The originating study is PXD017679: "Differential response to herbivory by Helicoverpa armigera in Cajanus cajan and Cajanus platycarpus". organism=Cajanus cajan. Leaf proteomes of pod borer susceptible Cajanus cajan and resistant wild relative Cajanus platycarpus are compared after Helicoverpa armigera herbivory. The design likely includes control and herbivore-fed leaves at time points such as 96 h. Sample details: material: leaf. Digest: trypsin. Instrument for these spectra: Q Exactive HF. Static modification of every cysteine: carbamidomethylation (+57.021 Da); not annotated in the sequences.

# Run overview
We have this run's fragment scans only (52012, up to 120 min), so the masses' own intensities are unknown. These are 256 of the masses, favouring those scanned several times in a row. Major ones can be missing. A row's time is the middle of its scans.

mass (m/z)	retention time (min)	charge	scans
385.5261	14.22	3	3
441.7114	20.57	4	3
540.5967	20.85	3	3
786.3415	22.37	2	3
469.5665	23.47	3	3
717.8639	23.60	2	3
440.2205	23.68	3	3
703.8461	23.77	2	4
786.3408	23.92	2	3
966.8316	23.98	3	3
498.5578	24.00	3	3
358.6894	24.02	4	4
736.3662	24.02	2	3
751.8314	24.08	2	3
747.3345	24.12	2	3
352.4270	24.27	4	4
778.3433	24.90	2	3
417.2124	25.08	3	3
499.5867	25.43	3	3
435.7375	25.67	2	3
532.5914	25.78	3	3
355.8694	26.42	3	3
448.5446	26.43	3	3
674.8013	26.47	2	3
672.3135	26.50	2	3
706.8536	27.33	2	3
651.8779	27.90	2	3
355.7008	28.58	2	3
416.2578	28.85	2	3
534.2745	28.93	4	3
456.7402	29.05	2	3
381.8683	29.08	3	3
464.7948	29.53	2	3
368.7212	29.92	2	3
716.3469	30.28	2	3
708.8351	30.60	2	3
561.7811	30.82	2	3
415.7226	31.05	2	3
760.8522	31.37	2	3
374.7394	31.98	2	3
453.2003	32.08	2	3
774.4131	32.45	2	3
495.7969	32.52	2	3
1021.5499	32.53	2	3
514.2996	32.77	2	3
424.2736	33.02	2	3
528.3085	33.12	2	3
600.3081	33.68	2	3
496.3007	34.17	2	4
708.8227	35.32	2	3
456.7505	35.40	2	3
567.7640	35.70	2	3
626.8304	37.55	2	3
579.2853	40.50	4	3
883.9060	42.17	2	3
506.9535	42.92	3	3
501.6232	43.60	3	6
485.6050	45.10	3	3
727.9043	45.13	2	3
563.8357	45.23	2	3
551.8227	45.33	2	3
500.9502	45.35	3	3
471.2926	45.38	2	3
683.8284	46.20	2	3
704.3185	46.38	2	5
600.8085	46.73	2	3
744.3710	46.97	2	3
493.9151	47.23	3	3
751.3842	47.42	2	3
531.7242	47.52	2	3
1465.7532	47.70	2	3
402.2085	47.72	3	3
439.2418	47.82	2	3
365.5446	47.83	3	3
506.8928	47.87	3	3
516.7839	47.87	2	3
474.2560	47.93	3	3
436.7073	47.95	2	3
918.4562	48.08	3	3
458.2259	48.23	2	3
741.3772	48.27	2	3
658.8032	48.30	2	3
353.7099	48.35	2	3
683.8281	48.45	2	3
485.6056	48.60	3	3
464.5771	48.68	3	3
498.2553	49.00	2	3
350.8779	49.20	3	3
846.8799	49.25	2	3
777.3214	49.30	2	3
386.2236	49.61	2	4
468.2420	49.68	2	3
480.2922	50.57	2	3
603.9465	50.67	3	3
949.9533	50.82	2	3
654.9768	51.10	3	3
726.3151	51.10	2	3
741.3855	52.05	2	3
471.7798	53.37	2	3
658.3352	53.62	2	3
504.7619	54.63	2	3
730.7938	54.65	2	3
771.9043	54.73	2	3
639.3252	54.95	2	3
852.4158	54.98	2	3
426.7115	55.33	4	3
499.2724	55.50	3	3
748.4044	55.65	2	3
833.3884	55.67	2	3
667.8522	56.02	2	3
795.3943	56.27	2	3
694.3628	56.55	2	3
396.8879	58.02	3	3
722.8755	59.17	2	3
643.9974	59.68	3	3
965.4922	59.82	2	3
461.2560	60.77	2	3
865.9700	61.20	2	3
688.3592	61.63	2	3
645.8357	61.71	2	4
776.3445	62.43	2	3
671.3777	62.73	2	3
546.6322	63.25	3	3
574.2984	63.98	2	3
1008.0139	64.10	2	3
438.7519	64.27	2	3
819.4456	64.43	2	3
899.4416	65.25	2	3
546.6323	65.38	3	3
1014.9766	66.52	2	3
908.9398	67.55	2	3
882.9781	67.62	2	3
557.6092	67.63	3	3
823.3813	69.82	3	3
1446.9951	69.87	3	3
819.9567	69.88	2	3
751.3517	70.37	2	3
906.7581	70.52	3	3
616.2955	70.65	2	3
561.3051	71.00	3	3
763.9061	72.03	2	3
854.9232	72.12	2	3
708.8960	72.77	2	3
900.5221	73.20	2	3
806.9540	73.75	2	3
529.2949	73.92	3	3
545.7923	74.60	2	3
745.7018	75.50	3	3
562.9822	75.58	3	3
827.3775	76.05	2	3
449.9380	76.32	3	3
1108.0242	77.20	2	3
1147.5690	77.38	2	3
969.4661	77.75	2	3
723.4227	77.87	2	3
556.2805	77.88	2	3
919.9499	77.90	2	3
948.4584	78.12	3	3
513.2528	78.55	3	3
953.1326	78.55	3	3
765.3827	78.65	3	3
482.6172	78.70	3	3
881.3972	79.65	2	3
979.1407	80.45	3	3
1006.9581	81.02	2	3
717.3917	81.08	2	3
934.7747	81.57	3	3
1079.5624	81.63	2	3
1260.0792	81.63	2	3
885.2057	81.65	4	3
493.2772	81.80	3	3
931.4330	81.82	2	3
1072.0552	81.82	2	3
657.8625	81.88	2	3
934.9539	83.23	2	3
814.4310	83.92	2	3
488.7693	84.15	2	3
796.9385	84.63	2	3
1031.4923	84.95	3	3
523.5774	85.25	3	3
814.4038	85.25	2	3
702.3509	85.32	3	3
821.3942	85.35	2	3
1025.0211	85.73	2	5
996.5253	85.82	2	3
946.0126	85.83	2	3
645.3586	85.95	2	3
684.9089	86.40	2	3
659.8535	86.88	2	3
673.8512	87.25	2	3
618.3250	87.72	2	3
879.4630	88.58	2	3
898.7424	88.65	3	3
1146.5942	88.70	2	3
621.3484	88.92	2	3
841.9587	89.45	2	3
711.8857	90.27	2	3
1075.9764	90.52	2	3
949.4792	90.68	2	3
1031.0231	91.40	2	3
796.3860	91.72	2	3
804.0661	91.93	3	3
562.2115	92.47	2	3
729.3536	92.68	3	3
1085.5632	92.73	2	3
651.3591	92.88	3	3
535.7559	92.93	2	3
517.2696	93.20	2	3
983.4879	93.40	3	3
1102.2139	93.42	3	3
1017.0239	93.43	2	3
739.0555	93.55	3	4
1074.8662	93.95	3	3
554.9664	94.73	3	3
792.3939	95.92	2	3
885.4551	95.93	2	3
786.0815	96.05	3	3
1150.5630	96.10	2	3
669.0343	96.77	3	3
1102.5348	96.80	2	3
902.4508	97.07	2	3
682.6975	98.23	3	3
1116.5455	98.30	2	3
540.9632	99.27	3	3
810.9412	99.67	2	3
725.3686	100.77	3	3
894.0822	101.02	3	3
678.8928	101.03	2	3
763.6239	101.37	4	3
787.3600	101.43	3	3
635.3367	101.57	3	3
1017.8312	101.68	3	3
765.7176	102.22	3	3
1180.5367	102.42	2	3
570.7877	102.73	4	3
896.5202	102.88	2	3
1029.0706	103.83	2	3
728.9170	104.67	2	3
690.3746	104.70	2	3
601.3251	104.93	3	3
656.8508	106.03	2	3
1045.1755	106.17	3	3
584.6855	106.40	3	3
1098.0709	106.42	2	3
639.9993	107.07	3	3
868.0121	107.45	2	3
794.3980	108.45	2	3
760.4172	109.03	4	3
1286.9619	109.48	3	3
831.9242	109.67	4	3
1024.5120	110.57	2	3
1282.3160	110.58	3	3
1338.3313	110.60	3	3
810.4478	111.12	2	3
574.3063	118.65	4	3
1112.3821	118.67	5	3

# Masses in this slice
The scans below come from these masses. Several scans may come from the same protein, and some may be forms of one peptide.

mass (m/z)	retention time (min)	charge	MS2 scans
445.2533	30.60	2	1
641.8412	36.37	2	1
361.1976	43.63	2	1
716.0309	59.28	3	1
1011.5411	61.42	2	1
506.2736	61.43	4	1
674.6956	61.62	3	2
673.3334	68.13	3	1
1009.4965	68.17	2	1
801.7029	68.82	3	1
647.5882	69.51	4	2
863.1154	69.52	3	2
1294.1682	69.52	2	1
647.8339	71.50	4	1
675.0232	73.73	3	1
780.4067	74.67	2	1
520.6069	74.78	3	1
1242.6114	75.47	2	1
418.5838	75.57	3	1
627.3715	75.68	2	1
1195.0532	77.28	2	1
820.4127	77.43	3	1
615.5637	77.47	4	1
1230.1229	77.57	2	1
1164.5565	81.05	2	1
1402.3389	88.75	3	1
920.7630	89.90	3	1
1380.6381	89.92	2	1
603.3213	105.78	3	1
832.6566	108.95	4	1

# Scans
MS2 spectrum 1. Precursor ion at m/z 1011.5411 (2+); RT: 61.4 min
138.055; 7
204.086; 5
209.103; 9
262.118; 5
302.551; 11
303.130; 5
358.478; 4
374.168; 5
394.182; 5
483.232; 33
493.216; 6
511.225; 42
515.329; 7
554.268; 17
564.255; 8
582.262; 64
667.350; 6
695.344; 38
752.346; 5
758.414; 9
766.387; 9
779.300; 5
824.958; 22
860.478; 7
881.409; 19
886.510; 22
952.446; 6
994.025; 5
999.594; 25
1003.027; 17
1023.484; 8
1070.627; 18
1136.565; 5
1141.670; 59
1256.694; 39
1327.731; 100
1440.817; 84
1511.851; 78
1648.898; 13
Peaks accounted for:
- y4, 515.329
- y6 +NE, 758.414
- y7 +K, 886.510
- y8 +I, 999.594
- y9 +A, 1070.627
- y10 +A, 1141.670
- y11 +D, 1256.694
- y12 +A, 1327.731
- y13 +I, 1440.817
- y14 +A, 1511.851
- y15 +H, 1648.898
- y15 2+, 824.958
- y16 2+ +A, 860.478
- b3 +TSN, 303.130
- b4 +A, 374.168
- b5 +H, 511.225
- b6 +A, 582.262
- b7 +I, 695.344
- b8 +A, 766.387
- b9 +D, 881.409
- b10 +A, 952.446
- b11 +A, 1023.484
- b12 +I, 1136.565
- b5-H2O, 493.216
- b6-H2O, 564.255
- a5, 483.232
- a6, 554.268
- a7, 667.350
- prec-NH3 2+, 1003.027
- int AH, 209.103
- int NAHA, 394.182
Suggested sequence: TSNAHAIADAAIKNEINLR, 0.99

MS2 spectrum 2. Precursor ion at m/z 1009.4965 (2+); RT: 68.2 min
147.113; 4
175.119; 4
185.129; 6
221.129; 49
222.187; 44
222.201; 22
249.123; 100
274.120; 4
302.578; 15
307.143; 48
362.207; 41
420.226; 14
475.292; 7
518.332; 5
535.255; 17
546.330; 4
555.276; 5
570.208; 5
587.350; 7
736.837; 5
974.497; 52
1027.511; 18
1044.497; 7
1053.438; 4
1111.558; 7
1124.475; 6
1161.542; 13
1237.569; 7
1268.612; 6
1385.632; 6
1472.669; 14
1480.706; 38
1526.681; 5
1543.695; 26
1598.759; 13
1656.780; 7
Peaks accounted for:
- y1 +K, 147.113
- y2 +C, 307.143
- y3 +I, 420.226
- y4 +D, 535.255
- y8, 974.497
- y9 +H, 1111.558
- y11 +NC, 1385.632
- y12 +S, 1472.669
- y12 2+, 736.837
- y13 +A, 1543.695
- y14 +I, 1656.780
- b2 +TF, 249.123
- b3 +I, 362.207
- b4 +I, 475.292
- b5 +A, 546.330
- b9, 1044.497
- b14, 1598.759
- y13-NH3, 1526.681
- a2, 221.129
- a5, 518.332
- int IA, 185.129
- int IC, 274.120
- int PQTID, 555.276
Suggested sequence: TFIIASNCHPQTIDICK, 0.99

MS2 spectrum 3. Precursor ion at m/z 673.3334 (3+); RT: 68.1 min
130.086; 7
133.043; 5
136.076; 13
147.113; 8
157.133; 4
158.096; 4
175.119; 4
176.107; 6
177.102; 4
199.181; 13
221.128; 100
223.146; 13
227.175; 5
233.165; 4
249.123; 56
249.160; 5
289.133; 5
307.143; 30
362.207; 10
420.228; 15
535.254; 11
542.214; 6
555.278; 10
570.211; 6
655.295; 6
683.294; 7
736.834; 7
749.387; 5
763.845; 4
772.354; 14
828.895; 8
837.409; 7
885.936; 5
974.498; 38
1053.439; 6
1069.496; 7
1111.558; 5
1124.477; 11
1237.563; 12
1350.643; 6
The same neutral mass as scan 2, at another charge and at about the same time. The peaks in common include scan 2's b3, y1, y2, y3, y4, y8, y9 and y12 2+.
Peaks accounted for:
- y1 +K, 147.113
- y2 +C, 307.143
- y3 +I, 420.228
- y4 +D, 535.254
- y6 +TI, 749.387
- y8 +PQ, 974.498
- y9 +H, 1111.558
- y12 2+ +SNC, 736.834
- y13 2+ +A, 772.354
- y14 2+ +I, 828.895
- b2 +TF, 249.123
- b3 +I, 362.207
- y1-NH3, 130.086
- y2-H2O, 289.133
- y13-NH3 2+, 763.845
- a2, 221.128
- int II-CO, 199.181
- int II, 227.175
- int PQTID, 555.278
- immonium C(cam), 133.043
Suggested sequence: TFIIASNCHPQTIDICK, 0.99

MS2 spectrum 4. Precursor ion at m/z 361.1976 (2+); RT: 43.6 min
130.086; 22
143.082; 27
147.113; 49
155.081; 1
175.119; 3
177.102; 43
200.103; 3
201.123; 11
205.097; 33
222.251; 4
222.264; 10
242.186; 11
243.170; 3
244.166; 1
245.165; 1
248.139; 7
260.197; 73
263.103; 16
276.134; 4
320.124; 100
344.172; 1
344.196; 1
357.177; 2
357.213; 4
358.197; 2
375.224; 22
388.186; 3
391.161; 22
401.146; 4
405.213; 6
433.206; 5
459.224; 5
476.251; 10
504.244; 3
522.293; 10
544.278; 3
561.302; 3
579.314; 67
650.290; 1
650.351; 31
Peaks accounted for:
- y1 +K, 147.113
- y2 +L, 260.197
- y3 +D, 375.224
- y4 +F, 522.293
- y5 +G, 579.314
- y6 +A, 650.351
- b2 +AA, 143.082
- b3 +G, 200.103
- y1-NH3, 130.086
- y2-H2O, 242.186
- y2-NH3, 243.170
- y3-H2O, 357.213
- y3-NH3, 358.197
- y5-H2O, 561.302
- int GF-CO, 177.102
- int GF, 205.097
- int FD, 263.103
- int AGF, 276.134
- int GFD, 320.124
- int AGFD, 391.161
- int GFDL, 433.206
Suggested sequence: AAGFDLK, 0.99

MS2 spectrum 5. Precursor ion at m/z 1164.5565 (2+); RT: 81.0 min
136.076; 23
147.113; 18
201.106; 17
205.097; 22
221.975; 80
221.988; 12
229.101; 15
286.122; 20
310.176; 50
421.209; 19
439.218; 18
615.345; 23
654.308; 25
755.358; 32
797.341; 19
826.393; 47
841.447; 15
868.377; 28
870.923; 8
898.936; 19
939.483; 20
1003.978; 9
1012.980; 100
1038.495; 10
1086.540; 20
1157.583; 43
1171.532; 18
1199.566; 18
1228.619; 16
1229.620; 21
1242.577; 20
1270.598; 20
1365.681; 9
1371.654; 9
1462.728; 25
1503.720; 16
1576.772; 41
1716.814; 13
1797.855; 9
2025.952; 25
Peaks accounted for:
- y1 +K, 147.113
- y2 +Y, 310.176
- y3 +E, 439.218
- y5 +SQ, 654.308
- y6 +T, 755.358
- y7 +A, 826.393
- y8 +L, 939.483
- y9 +F, 1086.540
- y10 +A, 1157.583
- y11 +A, 1228.619
- y12 +H, 1365.681
- y13 +P, 1462.728
- y15 +GG, 1576.772
- y17 2+ +GY, 898.936
- y19 2+ +PM, 1012.980
- b2 +FG, 205.097
- b12, 1171.532
- b13 +A, 1242.577
- y3-H2O, 421.209
- y19-H2O 2+, 1003.978
- int PM-CO, 201.106
- int PM, 229.101
- int PMG, 286.122
- immonium Y, 136.076
- y11 isotope, 1229.620
Suggested sequence: FGVPMGYGGPHAAFLATSQEYK, 0.99

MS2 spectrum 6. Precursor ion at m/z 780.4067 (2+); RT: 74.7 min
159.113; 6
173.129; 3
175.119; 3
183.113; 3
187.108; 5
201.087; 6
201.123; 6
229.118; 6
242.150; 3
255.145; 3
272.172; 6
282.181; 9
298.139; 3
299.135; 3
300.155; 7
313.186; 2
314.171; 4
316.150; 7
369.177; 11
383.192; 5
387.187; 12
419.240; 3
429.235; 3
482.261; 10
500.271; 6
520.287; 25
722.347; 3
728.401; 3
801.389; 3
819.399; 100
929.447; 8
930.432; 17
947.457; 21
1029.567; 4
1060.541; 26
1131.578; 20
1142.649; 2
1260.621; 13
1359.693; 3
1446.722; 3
Peaks accounted for:
- y1 +R, 175.119
- y2 +P, 272.172
- y3 +F, 419.240
- y4 +T, 520.287
- y6 +SD, 722.347
- y7 +P, 819.399
- y8 +Q, 947.457
- y9 +L, 1060.541
- y10 +A, 1131.578
- y11 +E, 1260.621
- y12 +V, 1359.693
- y13 +S, 1446.722
- b2 +IS, 201.123
- b4 +VE, 429.235
- b5 +A, 500.271
- y2-NH3, 255.145
- y7-H2O, 801.389
- y8-H2O, 929.447
- y8-NH3, 930.432
- b2-H2O, 183.113
- b3-H2O, 282.181
- b5-H2O, 482.261
- a2, 173.129
- int SV-CO, 159.113
- int SV, 187.108
- int EA, 201.087
- int VE, 229.118
- int LQ, 242.150
- int SVE-H2O, 298.139
- int VEA, 300.155
- int ALQ, 313.186
- int EAL, 314.171
- int SVE, 316.150
- int SVEA, 387.187
Suggested sequence: ISVEALQPSDTFPR, 0.99

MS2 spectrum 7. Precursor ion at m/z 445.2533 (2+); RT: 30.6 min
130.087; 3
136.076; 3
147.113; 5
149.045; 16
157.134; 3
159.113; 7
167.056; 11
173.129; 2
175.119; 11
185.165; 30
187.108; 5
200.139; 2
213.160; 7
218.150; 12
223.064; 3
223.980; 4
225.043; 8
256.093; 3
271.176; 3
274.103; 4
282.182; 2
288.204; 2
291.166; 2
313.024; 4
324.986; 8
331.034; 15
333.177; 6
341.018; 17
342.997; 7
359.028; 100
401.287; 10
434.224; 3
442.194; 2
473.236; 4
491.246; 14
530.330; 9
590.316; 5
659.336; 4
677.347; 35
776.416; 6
Peaks accounted for:
- y1 +K, 147.113
- y2 +A, 218.150
- y3 +D, 333.177
- y4 +T, 434.224
- y5 +G, 491.246
- y6 +V, 590.316
- y7 +S, 677.347
- y8 +V, 776.416
- b2 +IV, 213.160
- y1-NH3, 130.087
- y2-H2O, 200.139
- y5-H2O, 473.236
- y7-H2O, 659.336
- b3-H2O, 282.182
- a2, 185.165
- int GTD-H2O, 256.093
- int GTD, 274.103
Suggested sequence: IVSVGTDAK, 0.99

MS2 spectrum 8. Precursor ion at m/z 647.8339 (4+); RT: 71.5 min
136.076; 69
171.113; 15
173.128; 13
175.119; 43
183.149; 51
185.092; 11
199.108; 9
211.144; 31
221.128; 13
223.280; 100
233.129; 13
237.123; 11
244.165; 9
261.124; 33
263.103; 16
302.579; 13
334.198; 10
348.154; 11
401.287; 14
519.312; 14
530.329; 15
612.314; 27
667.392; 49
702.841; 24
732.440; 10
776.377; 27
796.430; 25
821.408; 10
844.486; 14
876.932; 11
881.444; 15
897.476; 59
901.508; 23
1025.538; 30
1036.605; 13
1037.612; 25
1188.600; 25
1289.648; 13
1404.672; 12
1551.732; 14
Peaks accounted for:
- y1 +R, 175.119
- y3 +LL, 401.287
- y4 +E, 530.329
- y5 +H, 667.392
- y5 2+, 334.198
- y6 +E, 796.430
- y7 +T, 897.476
- y8 +Q, 1025.538
- y9 +Y, 1188.600
- y10 +T, 1289.648
- y11 +N(+0.98), 1404.672
- y11 2+, 702.841
- y12 +F, 1551.732
- y12 2+, 776.377
- y14 2+ +PI, 881.444
- b2-NH3, 199.108
- int PI-CO, 183.149
- int SP, 185.092
- int PI, 211.144
- int PY-CO, 233.129
- int PY, 261.124
- int FN(+0.98), 263.103
- int SPY, 348.154
- int PYLTH, 612.314
- immonium Y, 136.076
Suggested sequence: KSPYLTHPIFN(+0.98)TYQTEHELLR, 0.98

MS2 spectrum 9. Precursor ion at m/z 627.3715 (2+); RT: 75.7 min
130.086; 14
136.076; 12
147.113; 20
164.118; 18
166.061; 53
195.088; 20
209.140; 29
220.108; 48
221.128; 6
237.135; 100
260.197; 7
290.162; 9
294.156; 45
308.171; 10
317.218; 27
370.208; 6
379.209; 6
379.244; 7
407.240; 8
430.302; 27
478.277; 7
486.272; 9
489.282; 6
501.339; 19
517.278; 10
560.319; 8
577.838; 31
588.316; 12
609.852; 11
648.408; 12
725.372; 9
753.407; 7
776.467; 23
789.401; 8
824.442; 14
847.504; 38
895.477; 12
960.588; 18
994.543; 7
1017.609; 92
Peaks accounted for:
- y1 +K, 147.113
- y2 +L, 260.197
- y3 +G, 317.218
- y4 +L, 430.302
- y5 +A, 501.339
- y6 +F, 648.408
- y8 +GA, 776.467
- y9 +A, 847.504
- y10 +L, 960.588
- y11 +G, 1017.609
- y12 2+ +H, 577.838
- b2 +VH, 237.135
- b3 +G, 294.156
- b4 +L, 407.240
- b5 +A, 478.277
- b8 +GAF, 753.407
- b9 +A, 824.442
- b11 +LG, 994.543
- y1-NH3, 130.086
- a2, 209.140
- a4, 379.244
- int HG, 195.088
- int HGL, 308.171
- int HGLA, 379.209
Suggested sequence: VHGLAGAFALGLK, 0.99

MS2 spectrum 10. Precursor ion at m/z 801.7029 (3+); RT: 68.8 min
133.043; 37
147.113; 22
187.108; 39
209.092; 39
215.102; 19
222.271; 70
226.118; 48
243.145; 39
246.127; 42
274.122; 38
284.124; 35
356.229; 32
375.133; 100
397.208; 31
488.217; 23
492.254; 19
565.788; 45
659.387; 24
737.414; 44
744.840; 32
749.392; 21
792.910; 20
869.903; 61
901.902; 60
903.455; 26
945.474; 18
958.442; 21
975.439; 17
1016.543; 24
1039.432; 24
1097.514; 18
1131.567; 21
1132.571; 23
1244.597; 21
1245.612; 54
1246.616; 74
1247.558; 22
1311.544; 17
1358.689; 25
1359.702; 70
Peaks accounted for:
- y1 +K, 147.113
- y10, 1039.432
- y13 +GTN, 1311.544
- y18 2+, 901.902
- y19 2+ +I, 958.442
- b2 +N(+0.98)V, 215.102
- b3 +C, 375.133
- b4 +I, 488.217
- y10-CH4SO, 975.439
- y18-CH4SO 2+, 869.903
- b11-H2O, 1131.567
- a2, 187.108
- int PVSAH, 492.254
- immonium C(cam), 133.043
- b11-H2O isotope, 1132.571
Suggested sequence: N(+0.98)VCIIPVSAHGTNPASAAM(+15.99)CGMK, 0.65; or N(+0.98)VCIIPVSAHGTNPASAAMCGM(+15.99)K, 0.25
Too few site-determining ions to place the modification firmly.

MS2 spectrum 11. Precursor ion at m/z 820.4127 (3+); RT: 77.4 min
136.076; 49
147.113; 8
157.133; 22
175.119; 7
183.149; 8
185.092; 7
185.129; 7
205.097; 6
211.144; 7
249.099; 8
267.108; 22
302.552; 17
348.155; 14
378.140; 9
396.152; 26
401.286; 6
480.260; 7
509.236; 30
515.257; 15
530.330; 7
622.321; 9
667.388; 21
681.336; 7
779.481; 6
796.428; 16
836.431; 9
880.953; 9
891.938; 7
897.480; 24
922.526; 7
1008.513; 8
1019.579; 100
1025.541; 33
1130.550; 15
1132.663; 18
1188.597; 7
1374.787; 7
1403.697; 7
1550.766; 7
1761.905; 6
Compared with scan 8, the neutral mass is about 129.09 Da lighter. Shared peaks include that scan's y1, y3, y4, y5, y6, y7, y8 and y9.
Peaks accounted for:
- y1 +R, 175.119
- y3 +LL, 401.286
- y4 +E, 530.330
- y5 +H, 667.388
- y6 +E, 796.428
- y7 +T, 897.480
- y8 +Q, 1025.541
- y9 +Y, 1188.597
- y11 +NT, 1403.697
- y12 +F, 1550.766
- y14 2+ +PI, 880.953
- b2 +SP, 185.092
- b3 +Y, 348.155
- y8-NH3, 1008.513
- b6-H2O, 681.336
- int EHE-H2O, 378.140
- int EHE, 396.152
- int EHEL, 509.236
- int YLTH, 515.257
- immonium Y, 136.076
Suggested sequence: SPYLTHPIFNTYQTEHELLR, 0.90

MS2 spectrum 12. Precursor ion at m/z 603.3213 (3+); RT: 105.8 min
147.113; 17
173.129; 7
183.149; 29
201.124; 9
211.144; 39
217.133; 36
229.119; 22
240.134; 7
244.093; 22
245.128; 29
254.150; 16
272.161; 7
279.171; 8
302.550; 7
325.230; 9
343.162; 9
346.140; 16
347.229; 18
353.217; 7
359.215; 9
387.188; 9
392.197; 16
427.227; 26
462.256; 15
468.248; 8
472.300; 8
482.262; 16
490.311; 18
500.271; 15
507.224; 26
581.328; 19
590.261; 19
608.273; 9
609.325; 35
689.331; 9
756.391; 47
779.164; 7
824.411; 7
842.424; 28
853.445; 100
Peaks accounted for:
- y1 +K, 147.113
- y3 +TV, 347.229
- y4 +D, 462.256
- y5 +F, 609.325
- y6 +F, 756.391
- y7 +P, 853.445
- y7 2+, 427.227
- b3 +LGT, 272.161
- b5 +VE, 500.271
- b8 +VQD, 842.424
- b3-H2O, 254.150
- b4-H2O, 353.217
- b5-H2O, 482.262
- b6-H2O, 581.328
- b8-H2O, 824.411
- int TV-CO, 173.129
- int LP-CO, 183.149
- int TV, 201.124
- int LP, 211.144
- int PF-CO, 217.133
- int VE, 229.119
- int QD, 244.093
- int PF, 245.128
- int VQD, 343.162
- int GTVE, 387.188
- int PFF, 392.197
- int PFFD, 507.224
- int PFFDT, 608.273
Suggested sequence: LGTVEVQDLPFFDTVK, 0.99

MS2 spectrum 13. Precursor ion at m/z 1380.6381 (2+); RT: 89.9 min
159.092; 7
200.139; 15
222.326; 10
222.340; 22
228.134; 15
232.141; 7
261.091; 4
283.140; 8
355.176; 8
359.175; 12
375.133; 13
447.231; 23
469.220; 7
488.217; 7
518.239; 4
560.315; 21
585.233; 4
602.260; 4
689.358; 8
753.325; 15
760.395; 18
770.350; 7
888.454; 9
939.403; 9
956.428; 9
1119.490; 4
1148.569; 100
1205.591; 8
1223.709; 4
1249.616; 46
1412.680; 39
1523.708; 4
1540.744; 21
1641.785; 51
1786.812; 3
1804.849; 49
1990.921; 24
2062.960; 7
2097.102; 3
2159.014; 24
Peaks accounted for:
- y2 +GR, 232.141
- y4 +SQ, 447.231
- y5 +I, 560.315
- y6 +E, 689.358
- y7 +A, 760.395
- y8 +Q, 888.454
- y10 +PY, 1148.569
- y11 +T, 1249.616
- y12 +Y, 1412.680
- y13 +Q, 1540.744
- y14 +T, 1641.785
- y15 +Y, 1804.849
- y16 +W, 1990.921
- y18 +PA, 2159.014
- b2 +NI, 228.134
- b3 +M, 359.175
- b4 +E, 488.217
- b5 +N, 602.260
- b7 +PA, 770.350
- b8 +W, 956.428
- b9 +Y, 1119.490
- y13-NH3, 1523.708
- b5-NH3, 585.233
- b7-NH3, 753.325
- b8-NH3, 939.403
- a2, 200.139
- int ME, 261.091
- int NPA, 283.140
- int PAW, 355.176
- int MEN, 375.133
- int NPAW, 469.220
- int PAWY, 518.239
- immonium W, 159.092
Suggested sequence: NIMENPAWYTQYTPYQAEISQGR, 0.99

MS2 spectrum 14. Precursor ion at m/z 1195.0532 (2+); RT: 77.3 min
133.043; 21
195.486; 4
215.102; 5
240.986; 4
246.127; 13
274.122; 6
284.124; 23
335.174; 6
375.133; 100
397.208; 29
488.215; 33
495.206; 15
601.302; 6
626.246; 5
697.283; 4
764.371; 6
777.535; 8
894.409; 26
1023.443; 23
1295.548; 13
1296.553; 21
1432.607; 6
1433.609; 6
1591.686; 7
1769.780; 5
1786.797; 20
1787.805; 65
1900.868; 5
Peaks accounted for:
- y3 +GMK, 335.174
- y4 +C, 495.206
- y5 +M, 626.246
- y6 +A, 697.283
- y10, 1023.443
- y13 +GTN, 1295.548
- y14 +H, 1432.607
- y18, 1786.797
- b2 +N(+0.98)V, 215.102
- b3 +C, 375.133
- b4 +I, 488.215
- b5 +I, 601.302
- y18-NH3, 1769.780
- int CI-CO, 246.127
- int CI, 274.122
- immonium C(cam), 133.043
- y13 isotope, 1296.553
- y14 isotope, 1433.609
- y18 isotope, 1787.805
Suggested sequence: N(+0.98)VCIIPVSAHGTNPASAAMCGMK with an M+2 precursor, 0.90

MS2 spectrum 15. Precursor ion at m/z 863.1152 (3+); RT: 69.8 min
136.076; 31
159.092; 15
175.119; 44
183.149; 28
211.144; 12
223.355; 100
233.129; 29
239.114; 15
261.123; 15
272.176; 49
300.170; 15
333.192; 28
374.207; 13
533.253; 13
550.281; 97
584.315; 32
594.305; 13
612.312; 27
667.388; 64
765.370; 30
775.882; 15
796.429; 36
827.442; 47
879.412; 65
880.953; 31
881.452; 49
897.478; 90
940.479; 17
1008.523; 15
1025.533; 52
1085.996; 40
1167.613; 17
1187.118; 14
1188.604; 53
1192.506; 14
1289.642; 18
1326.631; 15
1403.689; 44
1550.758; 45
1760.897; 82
Against scan 8, the neutral mass is about 0.98 Da lighter. The peaks in common include that scan's y1, y5, y6, y7, y8, y9 and y10. Moved by the same mass, divided by the ion's charge: scan 8's y11 to 1403.689, y12 to 1550.758, y12 2+ to 775.882, y14 2+ to 880.953.
Peaks accounted for:
- y1 +R, 175.119
- y5, 667.388
- y6 +E, 796.429
- y7 +T, 897.478
- y8 +Q, 1025.533
- y9 +Y, 1188.604
- y10 +T, 1289.642
- y11 +N, 1403.689
- y12 +F, 1550.758
- y12 2+, 775.882
- y14 +PI, 1760.897
- y14 2+, 880.953
- b7, 827.442
- y15-H2O 2+, 940.479
- b10-NH3, 1167.613
- b10-NH3 2+, 584.315
- int PI-CO, 183.149
- int PI, 211.144
- int PY-CO, 233.129
- int TH, 239.114
- int PY, 261.123
- int PYL, 374.207
- int PYLTH, 612.312
- immonium Y, 136.076
- y14 2+ isotope, 881.452
Suggested sequence: KSPYLTHPIFNTYQTEHELLR, 0.99

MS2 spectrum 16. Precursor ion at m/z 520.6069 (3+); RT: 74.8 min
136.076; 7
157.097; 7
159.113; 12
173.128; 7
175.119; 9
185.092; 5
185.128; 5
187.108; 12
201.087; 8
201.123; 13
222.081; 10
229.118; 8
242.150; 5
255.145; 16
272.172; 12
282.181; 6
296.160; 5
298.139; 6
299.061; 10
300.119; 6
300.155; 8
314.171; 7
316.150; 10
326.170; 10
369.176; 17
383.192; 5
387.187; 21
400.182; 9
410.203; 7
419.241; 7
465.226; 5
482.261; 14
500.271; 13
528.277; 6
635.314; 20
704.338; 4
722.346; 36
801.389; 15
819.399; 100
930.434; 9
Same neutral mass as scan 6, in a different charge state and at about the same time. The peaks in common include scan 6's b2, b5, y1, y2, y3, y6 and y7.
Peaks accounted for:
- y1 +R, 175.119
- y2 +P, 272.172
- y3 +F, 419.241
- y5 +DT, 635.314
- y6 +S, 722.346
- y7 +P, 819.399
- y7 2+, 410.203
- b2 +IS, 201.123
- b5 +VEA, 500.271
- y2-NH3, 255.145
- y6-H2O, 704.338
- y7-H2O, 801.389
- y8-NH3, 930.434
- y8-H2O 2+, 465.226
- b3-H2O, 282.181
- b5-H2O, 482.261
- a2, 173.128
- int PS-CO, 157.097
- int SV-CO, 159.113
- int PS, 185.092
- int AL, 185.128
- int SV, 187.108
- int EA, 201.087
- int VE, 229.118
- int LQ, 242.150
- int EAL-H2O, 296.160
- int SVE-H2O, 298.139
- int PSD, 300.119
- int VEA, 300.155
- int EAL, 314.171
- int SVE, 316.150
- int SVEA, 387.187
Suggested sequence: ISVEALQPSDTFPR, 0.99

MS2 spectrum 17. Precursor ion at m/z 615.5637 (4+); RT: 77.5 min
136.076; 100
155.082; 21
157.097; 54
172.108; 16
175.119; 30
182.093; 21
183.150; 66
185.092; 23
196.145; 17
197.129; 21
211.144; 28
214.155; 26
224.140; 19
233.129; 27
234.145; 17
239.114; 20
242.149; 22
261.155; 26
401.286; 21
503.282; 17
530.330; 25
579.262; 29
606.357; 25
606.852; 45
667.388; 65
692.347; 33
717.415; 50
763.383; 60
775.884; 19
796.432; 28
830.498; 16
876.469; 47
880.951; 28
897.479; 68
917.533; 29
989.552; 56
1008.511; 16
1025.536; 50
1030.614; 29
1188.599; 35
Same neutral mass as scan 11, in a different charge state and at about the same time. Recurring here: that scan's y3, y4, y5, y6, y7, y8, y9 and y14 2+.
Peaks accounted for:
- y1 +R, 175.119
- y3 +LL, 401.286
- y4 +E, 530.330
- y5 +H, 667.388
- y6 +E, 796.432
- y7 +T, 897.479
- y8 +Q, 1025.536
- y9 +Y, 1188.599
- y12 2+ +FNT, 775.884
- y14 2+ +PI, 880.951
- b2 +SP, 185.092
- y8-NH3, 1008.511
- a2, 157.097
- int PI-CO, 183.150
- int PI, 211.144
- int TH, 239.114
- immonium Y, 136.076
Suggested sequence: SPYLTHPIFNTYQTEHELLR, 0.99
Likely interfering peptide: QALSITLLENK [z=2] - y2 261.155, y4 503.282, y6 717.415, y7 830.498, y8 917.533, y9 1030.614

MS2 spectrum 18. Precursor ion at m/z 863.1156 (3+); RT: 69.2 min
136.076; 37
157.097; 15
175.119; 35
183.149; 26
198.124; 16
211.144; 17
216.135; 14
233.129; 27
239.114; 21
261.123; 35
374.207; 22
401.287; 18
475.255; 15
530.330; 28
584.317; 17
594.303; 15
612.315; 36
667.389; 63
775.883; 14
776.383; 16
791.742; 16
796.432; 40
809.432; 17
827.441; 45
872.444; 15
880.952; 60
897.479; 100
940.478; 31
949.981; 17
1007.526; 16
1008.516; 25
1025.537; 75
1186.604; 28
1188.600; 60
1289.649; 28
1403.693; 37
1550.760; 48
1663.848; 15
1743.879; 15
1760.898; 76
The same precursor as scan 15. The peaks in common include scan 15's y8, y9, y10, y11, y12, y12 2+, y14 and y14 2+.
Peaks accounted for:
- y1 +R, 175.119
- y3 +LL, 401.287
- y4 +E, 530.330
- y5 +H, 667.389
- y6 +E, 796.432
- y7 +T, 897.479
- y8 +Q, 1025.537
- y9 +Y, 1188.600
- y10 +T, 1289.649
- y11 +N, 1403.693
- y12 +F, 1550.760
- y12 2+, 775.883
- y13 +I, 1663.848
- y14 +P, 1760.898
- y14 2+, 880.952
- y19 2+, 1186.604
- b2 +KS, 216.135
- b3 2+ +P, 157.097
- b7, 827.441
- y8-H2O, 1007.526
- y8-NH3, 1008.516
- y14-NH3, 1743.879
- y14-NH3 2+, 872.444
- y15-H2O 2+, 940.478
- b2-H2O, 198.124
- b7-H2O, 809.432
- b10-NH3 2+, 584.317
- int PI-CO, 183.149
- int PI, 211.144
- int PY-CO, 233.129
- int TH, 239.114
- int PY, 261.123
- int PYL, 374.207
- int PYLT, 475.255
- int PYLTH, 612.315
- immonium Y, 136.076
- y12 2+ isotope, 776.383
Suggested sequence: KSPYLTHPIFNTYQTEHELLR, 0.99

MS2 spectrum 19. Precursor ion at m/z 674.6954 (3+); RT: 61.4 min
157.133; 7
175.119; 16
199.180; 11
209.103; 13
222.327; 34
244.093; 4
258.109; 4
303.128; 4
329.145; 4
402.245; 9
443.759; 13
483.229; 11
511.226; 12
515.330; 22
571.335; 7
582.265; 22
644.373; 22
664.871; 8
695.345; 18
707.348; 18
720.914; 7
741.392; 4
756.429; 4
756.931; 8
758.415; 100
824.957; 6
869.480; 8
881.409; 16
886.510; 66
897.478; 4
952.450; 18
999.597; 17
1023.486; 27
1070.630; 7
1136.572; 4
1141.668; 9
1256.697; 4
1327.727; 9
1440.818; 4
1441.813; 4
Same neutral mass as scan 1, in a different charge state and at about the same time. The peaks in common include scan 1's y7, y8, y9, y10, y11, y12, y13 and y15 2+.
Peaks accounted for:
- y1 +R, 175.119
- y3 +NL, 402.245
- y4 +I, 515.330
- y5 +E, 644.373
- y6 +N, 758.415
- y7 +K, 886.510
- y7 2+, 443.759
- y8 +I, 999.597
- y9 +A, 1070.630
- y10 +A, 1141.668
- y10 2+, 571.335
- y11 +D, 1256.697
- y12 +A, 1327.727
- y13 +I, 1440.818
- y13 2+, 720.914
- y14 2+ +A, 756.429
- y15 2+ +H, 824.957
- b3 +TSN, 303.128
- b5 +AH, 511.226
- b6 +A, 582.265
- b7 +I, 695.345
- b9 +AD, 881.409
- b10 +A, 952.450
- b11 +A, 1023.486
- b12 +I, 1136.572
- y6-NH3, 741.392
- y7-NH3, 869.480
- a5, 483.229
- int AH, 209.103
- int NE, 244.093
- int ADA, 258.109
- int ADAA, 329.145
- y13 isotope, 1441.813
Suggested sequence: TSNAHAIADAAIKNEINLR, 0.99

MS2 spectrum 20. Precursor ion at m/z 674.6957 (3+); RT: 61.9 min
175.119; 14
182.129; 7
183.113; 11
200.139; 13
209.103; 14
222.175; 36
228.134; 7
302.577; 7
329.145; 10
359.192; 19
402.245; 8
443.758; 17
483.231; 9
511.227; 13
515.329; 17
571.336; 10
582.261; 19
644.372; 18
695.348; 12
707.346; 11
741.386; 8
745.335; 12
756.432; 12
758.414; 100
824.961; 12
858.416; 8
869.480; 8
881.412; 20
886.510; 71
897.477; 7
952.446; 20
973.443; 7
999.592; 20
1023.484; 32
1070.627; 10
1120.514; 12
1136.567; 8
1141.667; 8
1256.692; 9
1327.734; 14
Same precursor as scan 19. Recurring here: scan 19's y8, y9, y10, y10 2+, y11, y12, y14 2+ and y15 2+.
Peaks accounted for:
- y1 +R, 175.119
- y3 +NL, 402.245
- y4 +I, 515.329
- y5 +E, 644.372
- y6 +N, 758.414
- y7 +K, 886.510
- y7 2+, 443.758
- y8 +I, 999.592
- y9 +A, 1070.627
- y10 +A, 1141.667
- y10 2+, 571.336
- y11 +D, 1256.692
- y12 +A, 1327.734
- y14 2+ +AI, 756.432
- y15 2+ +H, 824.961
- b5, 511.227
- b6 +A, 582.261
- b7 +I, 695.348
- b9 +AD, 881.412
- b10 +A, 952.446
- b11 +A, 1023.484
- b12 +I, 1136.567
- y6-NH3, 741.386
- y7-NH3, 869.480
- a5, 483.231
- int IN-CO, 200.139
- int AH, 209.103
- int IN, 228.134
- int ADAA, 329.145
Suggested sequence: TSNAHAIADAAIKNEINLR, 0.99

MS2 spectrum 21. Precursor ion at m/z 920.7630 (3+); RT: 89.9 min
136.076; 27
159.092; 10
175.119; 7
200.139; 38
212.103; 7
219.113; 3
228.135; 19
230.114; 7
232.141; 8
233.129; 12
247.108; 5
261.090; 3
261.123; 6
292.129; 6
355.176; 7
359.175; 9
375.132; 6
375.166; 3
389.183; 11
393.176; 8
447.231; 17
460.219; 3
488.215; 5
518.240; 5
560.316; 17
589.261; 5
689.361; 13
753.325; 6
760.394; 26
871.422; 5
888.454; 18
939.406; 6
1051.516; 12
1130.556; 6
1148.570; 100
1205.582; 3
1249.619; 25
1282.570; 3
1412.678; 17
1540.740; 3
The same neutral mass as scan 13, in a different charge state and at about the same time. The peaks in common include that scan's y5, y6, y7, y8, y10, y11, y12 and y13.
Peaks accounted for:
- y1 +R, 175.119
- y2 +G, 232.141
- y4 +SQ, 447.231
- y5 +I, 560.316
- y6 +E, 689.361
- y7 +A, 760.394
- y8 +Q, 888.454
- y9 +Y, 1051.516
- y10 +P, 1148.570
- y11 +T, 1249.619
- y12 +Y, 1412.678
- y13 +Q, 1540.740
- b2 +NI, 228.135
- b3 +M, 359.175
- b4 +E, 488.215
- y8-NH3, 871.422
- y10-H2O, 1130.556
- b7-NH3, 753.325
- b8-NH3, 939.406
- a2, 200.139
- int NP, 212.103
- int TQ, 230.114
- int PY-CO, 233.129
- int ME, 261.090
- int PY, 261.123
- int QY, 292.129
- int PAW, 355.176
- int MEN, 375.132
- int YTQ-H2O, 375.166
- int PYQ, 389.183
- int YTQ, 393.176
- int PYQA, 460.219
- int PAWY, 518.240
- int PYQAE, 589.261
- immonium Y, 136.076
- immonium W, 159.092
Suggested sequence: NIMENPAWYTQYTPYQAEISQGR, 0.99

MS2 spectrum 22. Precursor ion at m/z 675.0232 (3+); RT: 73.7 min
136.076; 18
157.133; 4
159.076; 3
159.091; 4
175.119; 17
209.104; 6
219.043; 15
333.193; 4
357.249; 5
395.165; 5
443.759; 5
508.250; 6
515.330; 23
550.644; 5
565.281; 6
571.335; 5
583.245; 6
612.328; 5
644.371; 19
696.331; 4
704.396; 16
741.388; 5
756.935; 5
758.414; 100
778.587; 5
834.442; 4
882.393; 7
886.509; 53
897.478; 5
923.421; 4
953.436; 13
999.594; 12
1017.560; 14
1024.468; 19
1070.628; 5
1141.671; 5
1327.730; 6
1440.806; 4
Relative to scan 1, this peptide measures about 0.98 Da heavier. The peaks in common include that scan's y4, y6, y7, y8, y9, y10, y12 and y13. Moved by the same mass: that scan's b6 to 583.245, b7 to 696.331, b9 to 882.393, b10 to 953.436, b11 to 1024.468.
Peaks accounted for:
- y1 +R, 175.119
- y4 +INL, 515.330
- y5 +E, 644.371
- y6 +N, 758.414
- y7 +K, 886.509
- y7 2+, 443.759
- y8 +I, 999.594
- y9 +A, 1070.628
- y10 +A, 1141.671
- y10 2+, 571.335
- y12 +AD, 1327.730
- y13 +I, 1440.806
- y17 3+, 612.328
- b6, 583.245
- b7 +I, 696.331
- b9 +AD, 882.393
- b10 +A, 953.436
- b11 +A, 1024.468
- y6-NH3, 741.388
- int AH, 209.104
- int N(+0.98)AHA, 395.165
Suggested sequence: TSN(+0.98)AHAIADAAIKNEINLR, 0.90

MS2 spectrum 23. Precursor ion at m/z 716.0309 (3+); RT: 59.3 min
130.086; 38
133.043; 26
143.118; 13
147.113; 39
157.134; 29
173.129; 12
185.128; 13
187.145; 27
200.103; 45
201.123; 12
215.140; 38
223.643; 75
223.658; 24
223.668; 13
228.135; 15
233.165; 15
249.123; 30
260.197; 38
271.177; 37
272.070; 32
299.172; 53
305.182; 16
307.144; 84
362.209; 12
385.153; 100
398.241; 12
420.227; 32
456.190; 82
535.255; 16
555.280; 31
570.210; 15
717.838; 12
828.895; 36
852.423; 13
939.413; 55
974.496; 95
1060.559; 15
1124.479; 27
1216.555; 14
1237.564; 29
Against scan 2, this peptide measures about 128.09 Da heavier. Shared peaks include that scan's y1, y2, y3, y4 and y8.
Peaks accounted for:
- y1 +K, 147.113
- y2 +C, 307.144
- y3 +I, 420.227
- y4 +D, 535.255
- y8, 974.496
- y14 2+, 828.895
- y1-NH3, 130.086
- int TFI, 362.209
- int PQTID, 555.280
- immonium C(cam), 133.043
Suggested sequence: KTFIIASNCHPQTIDICK, 0.90

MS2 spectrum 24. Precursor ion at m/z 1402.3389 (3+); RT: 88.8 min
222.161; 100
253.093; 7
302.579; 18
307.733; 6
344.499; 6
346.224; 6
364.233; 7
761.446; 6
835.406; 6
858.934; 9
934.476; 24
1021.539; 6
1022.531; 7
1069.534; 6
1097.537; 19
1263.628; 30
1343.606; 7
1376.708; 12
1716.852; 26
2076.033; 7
Peaks accounted for:
- y6, 761.446
- y11, 1263.628
- y12 +I, 1376.708
- b3 +IIH, 364.233
- b8, 835.406
- b9 +V, 934.476
- b10 +Y, 1097.537
- b3-H2O, 346.224
Suggested sequence: IIHDNGGQVYM(+15.99)DGANM(+15.99)NAQVGLTSPGRIGADVCHLNLHK, 0.50; or IIHDNGGQVYMDGANM(+15.99)NAQVGLTSP(+15.99)GRIGADVCHLNLHK, 0.10
Too few site-determining ions to place the modification firmly.

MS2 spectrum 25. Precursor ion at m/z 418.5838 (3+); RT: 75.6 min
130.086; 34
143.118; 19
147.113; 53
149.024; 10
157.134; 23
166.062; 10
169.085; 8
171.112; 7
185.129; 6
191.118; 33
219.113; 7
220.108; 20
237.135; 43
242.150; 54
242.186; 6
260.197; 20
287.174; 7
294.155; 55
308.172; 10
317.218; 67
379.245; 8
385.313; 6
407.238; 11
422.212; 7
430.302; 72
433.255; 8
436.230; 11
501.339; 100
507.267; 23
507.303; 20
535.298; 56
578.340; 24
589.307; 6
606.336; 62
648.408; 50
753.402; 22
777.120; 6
The same neutral mass as scan 9, at another charge and at about the same time. Recurring here: that scan's b4, b8, y1, y2, y3, y4, y5 and y6.
Peaks accounted for:
- y1 +K, 147.113
- y2 +L, 260.197
- y3 +G, 317.218
- y4 +L, 430.302
- y5 +A, 501.339
- y6 +F, 648.408
- b2 +VH, 237.135
- b3 +G, 294.155
- b4 +L, 407.238
- b6 +AG, 535.298
- b7 +A, 606.336
- b8 +F, 753.402
- y1-NH3, 130.086
- y2-H2O, 242.186
- a4, 379.245
- a6, 507.303
- a7, 578.340
- int GL-CO, 143.118
- int LA-CO, 157.134
- int GL, 171.112
- int LA, 185.129
- int AF-CO, 191.118
- int AF, 219.113
- int GLA, 242.150
- int HGL, 308.172
Suggested sequence: VHGLAGAFALGLK, 0.99

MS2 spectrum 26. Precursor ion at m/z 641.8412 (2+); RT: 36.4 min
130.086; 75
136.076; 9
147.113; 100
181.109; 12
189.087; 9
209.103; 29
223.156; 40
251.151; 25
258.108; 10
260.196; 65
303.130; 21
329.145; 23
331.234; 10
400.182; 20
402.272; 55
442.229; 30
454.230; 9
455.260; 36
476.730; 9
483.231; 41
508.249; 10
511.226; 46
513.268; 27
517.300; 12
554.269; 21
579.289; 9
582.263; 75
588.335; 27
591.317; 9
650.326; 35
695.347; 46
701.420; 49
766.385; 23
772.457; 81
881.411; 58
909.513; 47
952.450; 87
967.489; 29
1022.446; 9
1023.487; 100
Compared with scan 19, the neutral mass is about 739.40 Da lighter. Recurring here: that scan's b3, b5, b6, b7, b9, b10 and b11. Shifted by that mass: scan 19's y7 to 147.113 (y1 here), y8 to 260.196 (y2 here), y9 to 331.234 (y3 here), y10 to 402.272 (y4 here), y11 to 517.300 (y5 here).
Peaks accounted for:
- y1 +K, 147.113
- y2 +I, 260.196
- y3 +A, 331.234
- y4 +A, 402.272
- y5 +D, 517.300
- y6 +A, 588.335
- y7 +I, 701.420
- y8 +A, 772.457
- y9 +H, 909.513
- y9 2+, 455.260
- y12 2+ +SNA, 591.317
- b2 +TS, 189.087
- b3 +N, 303.130
- b5 +AH, 511.226
- b6 +A, 582.263
- b7 +I, 695.347
- b8 +A, 766.385
- b9 +D, 881.411
- b10 +A, 952.450
- b10 2+, 476.730
- b11 +A, 1023.487
- y1-NH3, 130.086
- a5, 483.231
- a6, 554.269
- int AH-CO, 181.109
- int AH, 209.103
- int ADA, 258.108
- int ADAA, 329.145
Suggested sequence: TSNAHAIADAAIK, 0.99

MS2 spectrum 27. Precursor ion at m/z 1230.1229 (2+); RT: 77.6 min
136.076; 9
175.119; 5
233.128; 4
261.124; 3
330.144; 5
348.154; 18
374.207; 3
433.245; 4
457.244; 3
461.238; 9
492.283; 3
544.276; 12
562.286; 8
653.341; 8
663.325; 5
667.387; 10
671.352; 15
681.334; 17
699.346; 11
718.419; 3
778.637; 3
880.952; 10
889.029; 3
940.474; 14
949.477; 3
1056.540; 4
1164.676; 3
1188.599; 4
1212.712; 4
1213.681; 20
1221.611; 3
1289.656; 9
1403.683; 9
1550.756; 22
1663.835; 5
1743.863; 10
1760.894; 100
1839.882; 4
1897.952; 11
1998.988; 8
Same neutral mass as scan 17, at another charge and at about the same time. Recurring here: that scan's y1, y5, y9 and y14 2+.
Peaks accounted for:
- y1 +R, 175.119
- y5, 667.387
- y9, 1188.599
- y10 +T, 1289.656
- y11 +N, 1403.683
- y12 +F, 1550.756
- y14 +PI, 1760.894
- y14 2+, 880.952
- y15 +H, 1897.952
- y15 2+, 949.477
- y16 +T, 1998.988
- b3 +SPY, 348.154
- b4 +L, 461.238
- b5 +T, 562.286
- b6 +H, 699.346
- b9 +PIF, 1056.540
- y14-NH3, 1743.863
- y15-H2O 2+, 940.474
- b3-H2O, 330.144
- b5-H2O, 544.276
- b6-H2O, 681.334
- a4, 433.245
- a6, 671.352
- prec-NH3 2+, 1221.611
- int PY-CO, 233.128
- int PY, 261.124
- int PYL, 374.207
- immonium Y, 136.076
Suggested sequence: SPYLTHPIFNTYQTEHELLR, 0.99

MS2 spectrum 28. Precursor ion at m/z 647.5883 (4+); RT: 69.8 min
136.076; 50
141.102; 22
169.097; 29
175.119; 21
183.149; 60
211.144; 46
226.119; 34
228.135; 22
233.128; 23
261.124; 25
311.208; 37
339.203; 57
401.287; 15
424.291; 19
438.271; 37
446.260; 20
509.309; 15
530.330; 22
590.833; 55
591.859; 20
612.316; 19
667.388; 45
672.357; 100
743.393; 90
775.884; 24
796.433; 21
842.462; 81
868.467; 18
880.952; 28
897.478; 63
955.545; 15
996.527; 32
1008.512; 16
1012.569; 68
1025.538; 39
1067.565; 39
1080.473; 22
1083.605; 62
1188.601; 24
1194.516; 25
The same neutral mass as scan 15, in a different charge state and at about the same time. The peaks in common include scan 15's y1, y5, y6, y7, y8, y9, y12 2+ and y14 2+.
Peaks accounted for:
- y1 +R, 175.119
- y3 +LL, 401.287
- y4 +E, 530.330
- y5 +H, 667.388
- y6 +E, 796.433
- y7 +T, 897.478
- y8 +Q, 1025.538
- y9 +Y, 1188.601
- y12 2+ +FNT, 775.884
- y14 2+ +PI, 880.952
- y8-NH3, 1008.512
- int PYLTH, 612.316
- immonium Y, 136.076
Suggested sequence: KSPYLTHPIFNTYQTEHELLR, 0.99
Likely interfering peptide: LPAGLVAPEGELK [z=2] - b2 211.144, b4 339.203, y4 446.260, y6 672.357, y7 743.393, y8 842.462, y9 955.545, y10 1012.569, y11 1083.605

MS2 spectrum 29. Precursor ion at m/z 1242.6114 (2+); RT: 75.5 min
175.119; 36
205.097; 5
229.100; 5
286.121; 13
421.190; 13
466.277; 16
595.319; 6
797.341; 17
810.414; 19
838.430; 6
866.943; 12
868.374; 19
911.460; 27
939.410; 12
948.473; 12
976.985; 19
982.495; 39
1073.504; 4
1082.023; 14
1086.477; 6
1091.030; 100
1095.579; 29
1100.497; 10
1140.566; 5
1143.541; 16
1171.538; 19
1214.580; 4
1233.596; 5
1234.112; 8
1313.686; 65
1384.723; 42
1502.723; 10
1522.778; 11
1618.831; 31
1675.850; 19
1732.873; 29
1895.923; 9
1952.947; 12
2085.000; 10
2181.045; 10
Compared with scan 5, the neutral mass is about 156.11 Da heavier. The peaks in common include that scan's b2 and b12. Moved by the same mass: scan 5's y2 to 466.277 (y3 here), y3 to 595.319 (y4 here), y5 to 810.414 (y6 here), y6 to 911.460 (y7 here), y7 to 982.495 (y8 here).
Peaks accounted for:
- y1 +R, 175.119
- y3 +YK, 466.277
- y4 +E, 595.319
- y6 +SQ, 810.414
- y7 +T, 911.460
- y8 +A, 982.495
- y9 +L, 1095.579
- y11 +AF, 1313.686
- y12 +A, 1384.723
- y14 +PH, 1618.831
- y15 +G, 1675.850
- y15 2+, 838.430
- y16 +G, 1732.873
- y16 2+, 866.943
- y17 +Y, 1895.923
- y17 2+, 948.473
- y18 +G, 1952.947
- y18 2+, 976.985
- y20 +PM, 2181.045
- y20 2+, 1091.030
- y21 2+ +V, 1140.566
- b2 +FG, 205.097
- b11, 1100.497
- b12 +A, 1171.538
- b15 +AFL, 1502.723
- y20-H2O 2+, 1082.023
- a12, 1143.541
- prec-H2O 2+, 1233.596
- int PM, 229.100
- int PMG, 286.121
Suggested sequence: FGVPMGYGGPHAAFLATSQEYKR, 0.99

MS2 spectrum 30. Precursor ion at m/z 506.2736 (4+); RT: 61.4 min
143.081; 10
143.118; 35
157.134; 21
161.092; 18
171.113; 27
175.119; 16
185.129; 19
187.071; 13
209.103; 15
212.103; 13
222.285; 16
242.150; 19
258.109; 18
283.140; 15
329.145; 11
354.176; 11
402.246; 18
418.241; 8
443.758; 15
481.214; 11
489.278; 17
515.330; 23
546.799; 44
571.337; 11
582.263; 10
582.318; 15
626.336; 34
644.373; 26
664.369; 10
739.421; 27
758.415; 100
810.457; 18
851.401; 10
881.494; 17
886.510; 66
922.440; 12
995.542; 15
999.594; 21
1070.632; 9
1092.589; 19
The same neutral mass as scan 20, in a different charge state and at about the same time. Recurring here: scan 20's y4, y5, y6, y7, y7 2+, y8, y9 and y10 2+.
Peaks accounted for:
- y1 +R, 175.119
- y3 +NL, 402.246
- y4 +I, 515.330
- y5 +E, 644.373
- y6 +N, 758.415
- y7 +K, 886.510
- y7 2+, 443.758
- y8 +I, 999.594
- y9 +A, 1070.632
- y10 2+ +A, 571.337
- y12 2+ +AD, 664.369
- b6, 582.263
- a2, 161.092
- int AA, 143.081
- int AI-CO, 157.134
- int AI, 185.129
- int AD, 187.071
- int AH, 209.103
- int ADA, 258.109
- int ADAA, 329.145
Suggested sequence: TSNAHAIADAAIKNEINLR, 0.99

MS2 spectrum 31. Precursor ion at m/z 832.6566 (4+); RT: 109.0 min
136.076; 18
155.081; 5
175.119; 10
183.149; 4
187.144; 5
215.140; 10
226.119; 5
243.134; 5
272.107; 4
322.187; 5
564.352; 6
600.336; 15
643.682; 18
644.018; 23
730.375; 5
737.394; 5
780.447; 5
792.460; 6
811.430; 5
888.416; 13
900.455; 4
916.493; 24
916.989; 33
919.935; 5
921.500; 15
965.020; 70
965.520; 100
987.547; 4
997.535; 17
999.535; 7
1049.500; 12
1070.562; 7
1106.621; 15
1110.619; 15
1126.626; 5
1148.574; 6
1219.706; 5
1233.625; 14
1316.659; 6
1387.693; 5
Peaks accounted for:
- y6, 600.336
- y7 +H, 737.394
- y8 +Y, 900.455
- y9 +V, 999.535
- y10 +A, 1070.562
- y11 +Y, 1233.625
- y17 2+, 919.935
- b7, 730.375
- b2-H2O, 226.119
- immonium Y, 136.076
Suggested sequence: DKATSNICTAQALLANM(+15.99)AAMYAVYHGPEGLK with an M+2 precursor, 0.50; or DKATSNICTAQALLANMAAM(+15.99)YAVYHGPEGLK with an M+2 precursor, 0.35
Too few site-determining ions to place the modification firmly.

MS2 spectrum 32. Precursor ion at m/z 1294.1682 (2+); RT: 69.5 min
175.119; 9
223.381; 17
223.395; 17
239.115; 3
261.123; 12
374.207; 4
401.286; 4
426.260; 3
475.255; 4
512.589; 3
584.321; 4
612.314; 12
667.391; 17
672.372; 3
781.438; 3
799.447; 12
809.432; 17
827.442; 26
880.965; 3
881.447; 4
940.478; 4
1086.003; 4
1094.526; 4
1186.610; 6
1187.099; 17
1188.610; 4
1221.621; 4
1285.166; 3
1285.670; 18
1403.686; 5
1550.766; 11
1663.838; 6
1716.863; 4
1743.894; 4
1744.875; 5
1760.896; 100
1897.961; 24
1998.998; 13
Same neutral mass as scan 15, in a different charge state and at about the same time. The peaks in common include that scan's b7, y1, y5, y9, y11, y12, y14 and y14 2+.
Peaks accounted for:
- y1 +R, 175.119
- y3 +LL, 401.286
- y5 +HE, 667.391
- y9, 1188.610
- y11 +NT, 1403.686
- y12 +F, 1550.766
- y13 +I, 1663.838
- y14 +P, 1760.896
- y14 2+, 880.965
- y15 +H, 1897.961
- y16 +T, 1998.998
- y19 2+ +PYL, 1186.610
- b7, 827.442
- y14-NH3, 1743.894
- y15-H2O 2+, 940.478
- y20-NH3 2+, 1221.621
- b6-H2O, 672.372
- b7-H2O, 809.432
- b10-NH3 2+, 584.321
- a7, 799.447
- prec-H2O 2+, 1285.166
- prec-NH3 2+, 1285.670
- int TH, 239.115
- int PY, 261.123
- int PYL, 374.207
- int PYLT, 475.255
- int PYLTH, 612.314
Suggested sequence: KSPYLTHPIFNTYQTEHELLR, 0.99

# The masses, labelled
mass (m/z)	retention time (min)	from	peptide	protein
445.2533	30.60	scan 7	IVSVGTDAK	Glycine cleavage system P protein (A0A151TYW0)
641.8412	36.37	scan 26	TSNAHAIADAAIK	Glycine cleavage system P protein (A0A151TYW0)
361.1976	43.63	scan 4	AAGFDLK	Glycine cleavage system P protein (A0A151TYW0)
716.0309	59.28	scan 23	KTFIIASNCHPQTIDICK	Glycine cleavage system P protein (A0A151TYW0)
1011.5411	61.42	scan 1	TSNAHAIADAAIKNEINLR	Glycine cleavage system P protein (A0A151TYW0)
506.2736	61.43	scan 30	TSNAHAIADAAIKNEINLR	Glycine cleavage system P protein (A0A151TYW0)
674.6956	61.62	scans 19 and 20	TSNAHAIADAAIKNEINLR	Glycine cleavage system P protein (A0A151TYW0)
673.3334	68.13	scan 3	TFIIASNCHPQTIDICK	Glycine cleavage system P protein (A0A151TYW0)
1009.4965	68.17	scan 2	TFIIASNCHPQTIDICK	Glycine cleavage system P protein (A0A151TYW0)
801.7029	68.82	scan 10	N(+0.98)VCIIPVSAHGTNPASAAM(+15.99)CGMK (site uncertain)	Glycine cleavage system P protein (A0A151TYW0)
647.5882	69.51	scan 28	KSPYLTHPIFNTYQTEHELLR	Glycine cleavage system P protein (A0A151TYW0)
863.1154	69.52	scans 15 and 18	KSPYLTHPIFNTYQTEHELLR	Glycine cleavage system P protein (A0A151TYW0)
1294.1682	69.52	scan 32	KSPYLTHPIFNTYQTEHELLR	Glycine cleavage system P protein (A0A151TYW0)
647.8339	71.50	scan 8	KSPYLTHPIFN(+0.98)TYQTEHELLR	Glycine cleavage system P protein (A0A151TYW0)
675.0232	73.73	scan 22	TSN(+0.98)AHAIADAAIKNEINLR	Glycine cleavage system P protein (A0A151TYW0)
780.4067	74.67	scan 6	ISVEALQPSDTFPR	Glycine cleavage system P protein (A0A151TYW0)
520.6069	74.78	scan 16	ISVEALQPSDTFPR	Glycine cleavage system P protein (A0A151TYW0)
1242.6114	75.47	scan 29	FGVPMGYGGPHAAFLATSQEYKR	Glycine cleavage system P protein (A0A151TYW0)
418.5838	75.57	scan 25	VHGLAGAFALGLK	Glycine cleavage system P protein (A0A151TYW0)
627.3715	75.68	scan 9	VHGLAGAFALGLK	Glycine cleavage system P protein (A0A151TYW0)
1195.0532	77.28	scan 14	N(+0.98)VCIIPVSAHGTNPASAAMCGMK with an M+2 precursor	Glycine cleavage system P protein (A0A151TYW0)
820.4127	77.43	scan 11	SPYLTHPIFNTYQTEHELLR	Glycine cleavage system P protein (A0A151TYW0)
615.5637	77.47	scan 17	SPYLTHPIFNTYQTEHELLR	Glycine cleavage system P protein (A0A151TYW0)
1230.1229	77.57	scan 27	SPYLTHPIFNTYQTEHELLR	Glycine cleavage system P protein (A0A151TYW0)
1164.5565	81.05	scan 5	FGVPMGYGGPHAAFLATSQEYK	Glycine cleavage system P protein (A0A151TYW0)
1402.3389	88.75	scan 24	IIHDNGGQVYM(+15.99)DGANM(+15.99)NAQVGLTSPGRIGADVCHLNLHK (uncertain)	a variant or close relative of Glycine cleavage system P protein (A0A151TYW0), if the peptide is right
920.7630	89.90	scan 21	NIMENPAWYTQYTPYQAEISQGR	Glycine cleavage system P protein (A0A151TYW0)
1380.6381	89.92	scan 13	NIMENPAWYTQYTPYQAEISQGR	Glycine cleavage system P protein (A0A151TYW0)
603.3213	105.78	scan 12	LGTVEVQDLPFFDTVK	Glycine cleavage system P protein (A0A151TYW0)
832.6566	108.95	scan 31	DKATSNICTAQALLANM(+15.99)AAMYAVYHGPEGLK with an M+2 precursor (site uncertain)	Glycine cleavage system P protein (A0A151TYW0)

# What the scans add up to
- Scans 1, 2, 3, 4, 5, 6, 7, 8, 9, 10, 11, 12, 13, 14, 15, 16, 17, 18, 19, 20, 21, 22, 23, 25, 26, 27, 28, 29, 30, 31 and 32: 16 peptides of Glycine cleavage system P protein (KK1_004834, A0A151TYW0). These scans cover residues 92-105, 192-214, 261-278, 281-287, 342-364, 397-427, 433-445, 447-462, 465-483, 538-558 and 664-695 of its 1041 residues. Scan 24 may belong here too.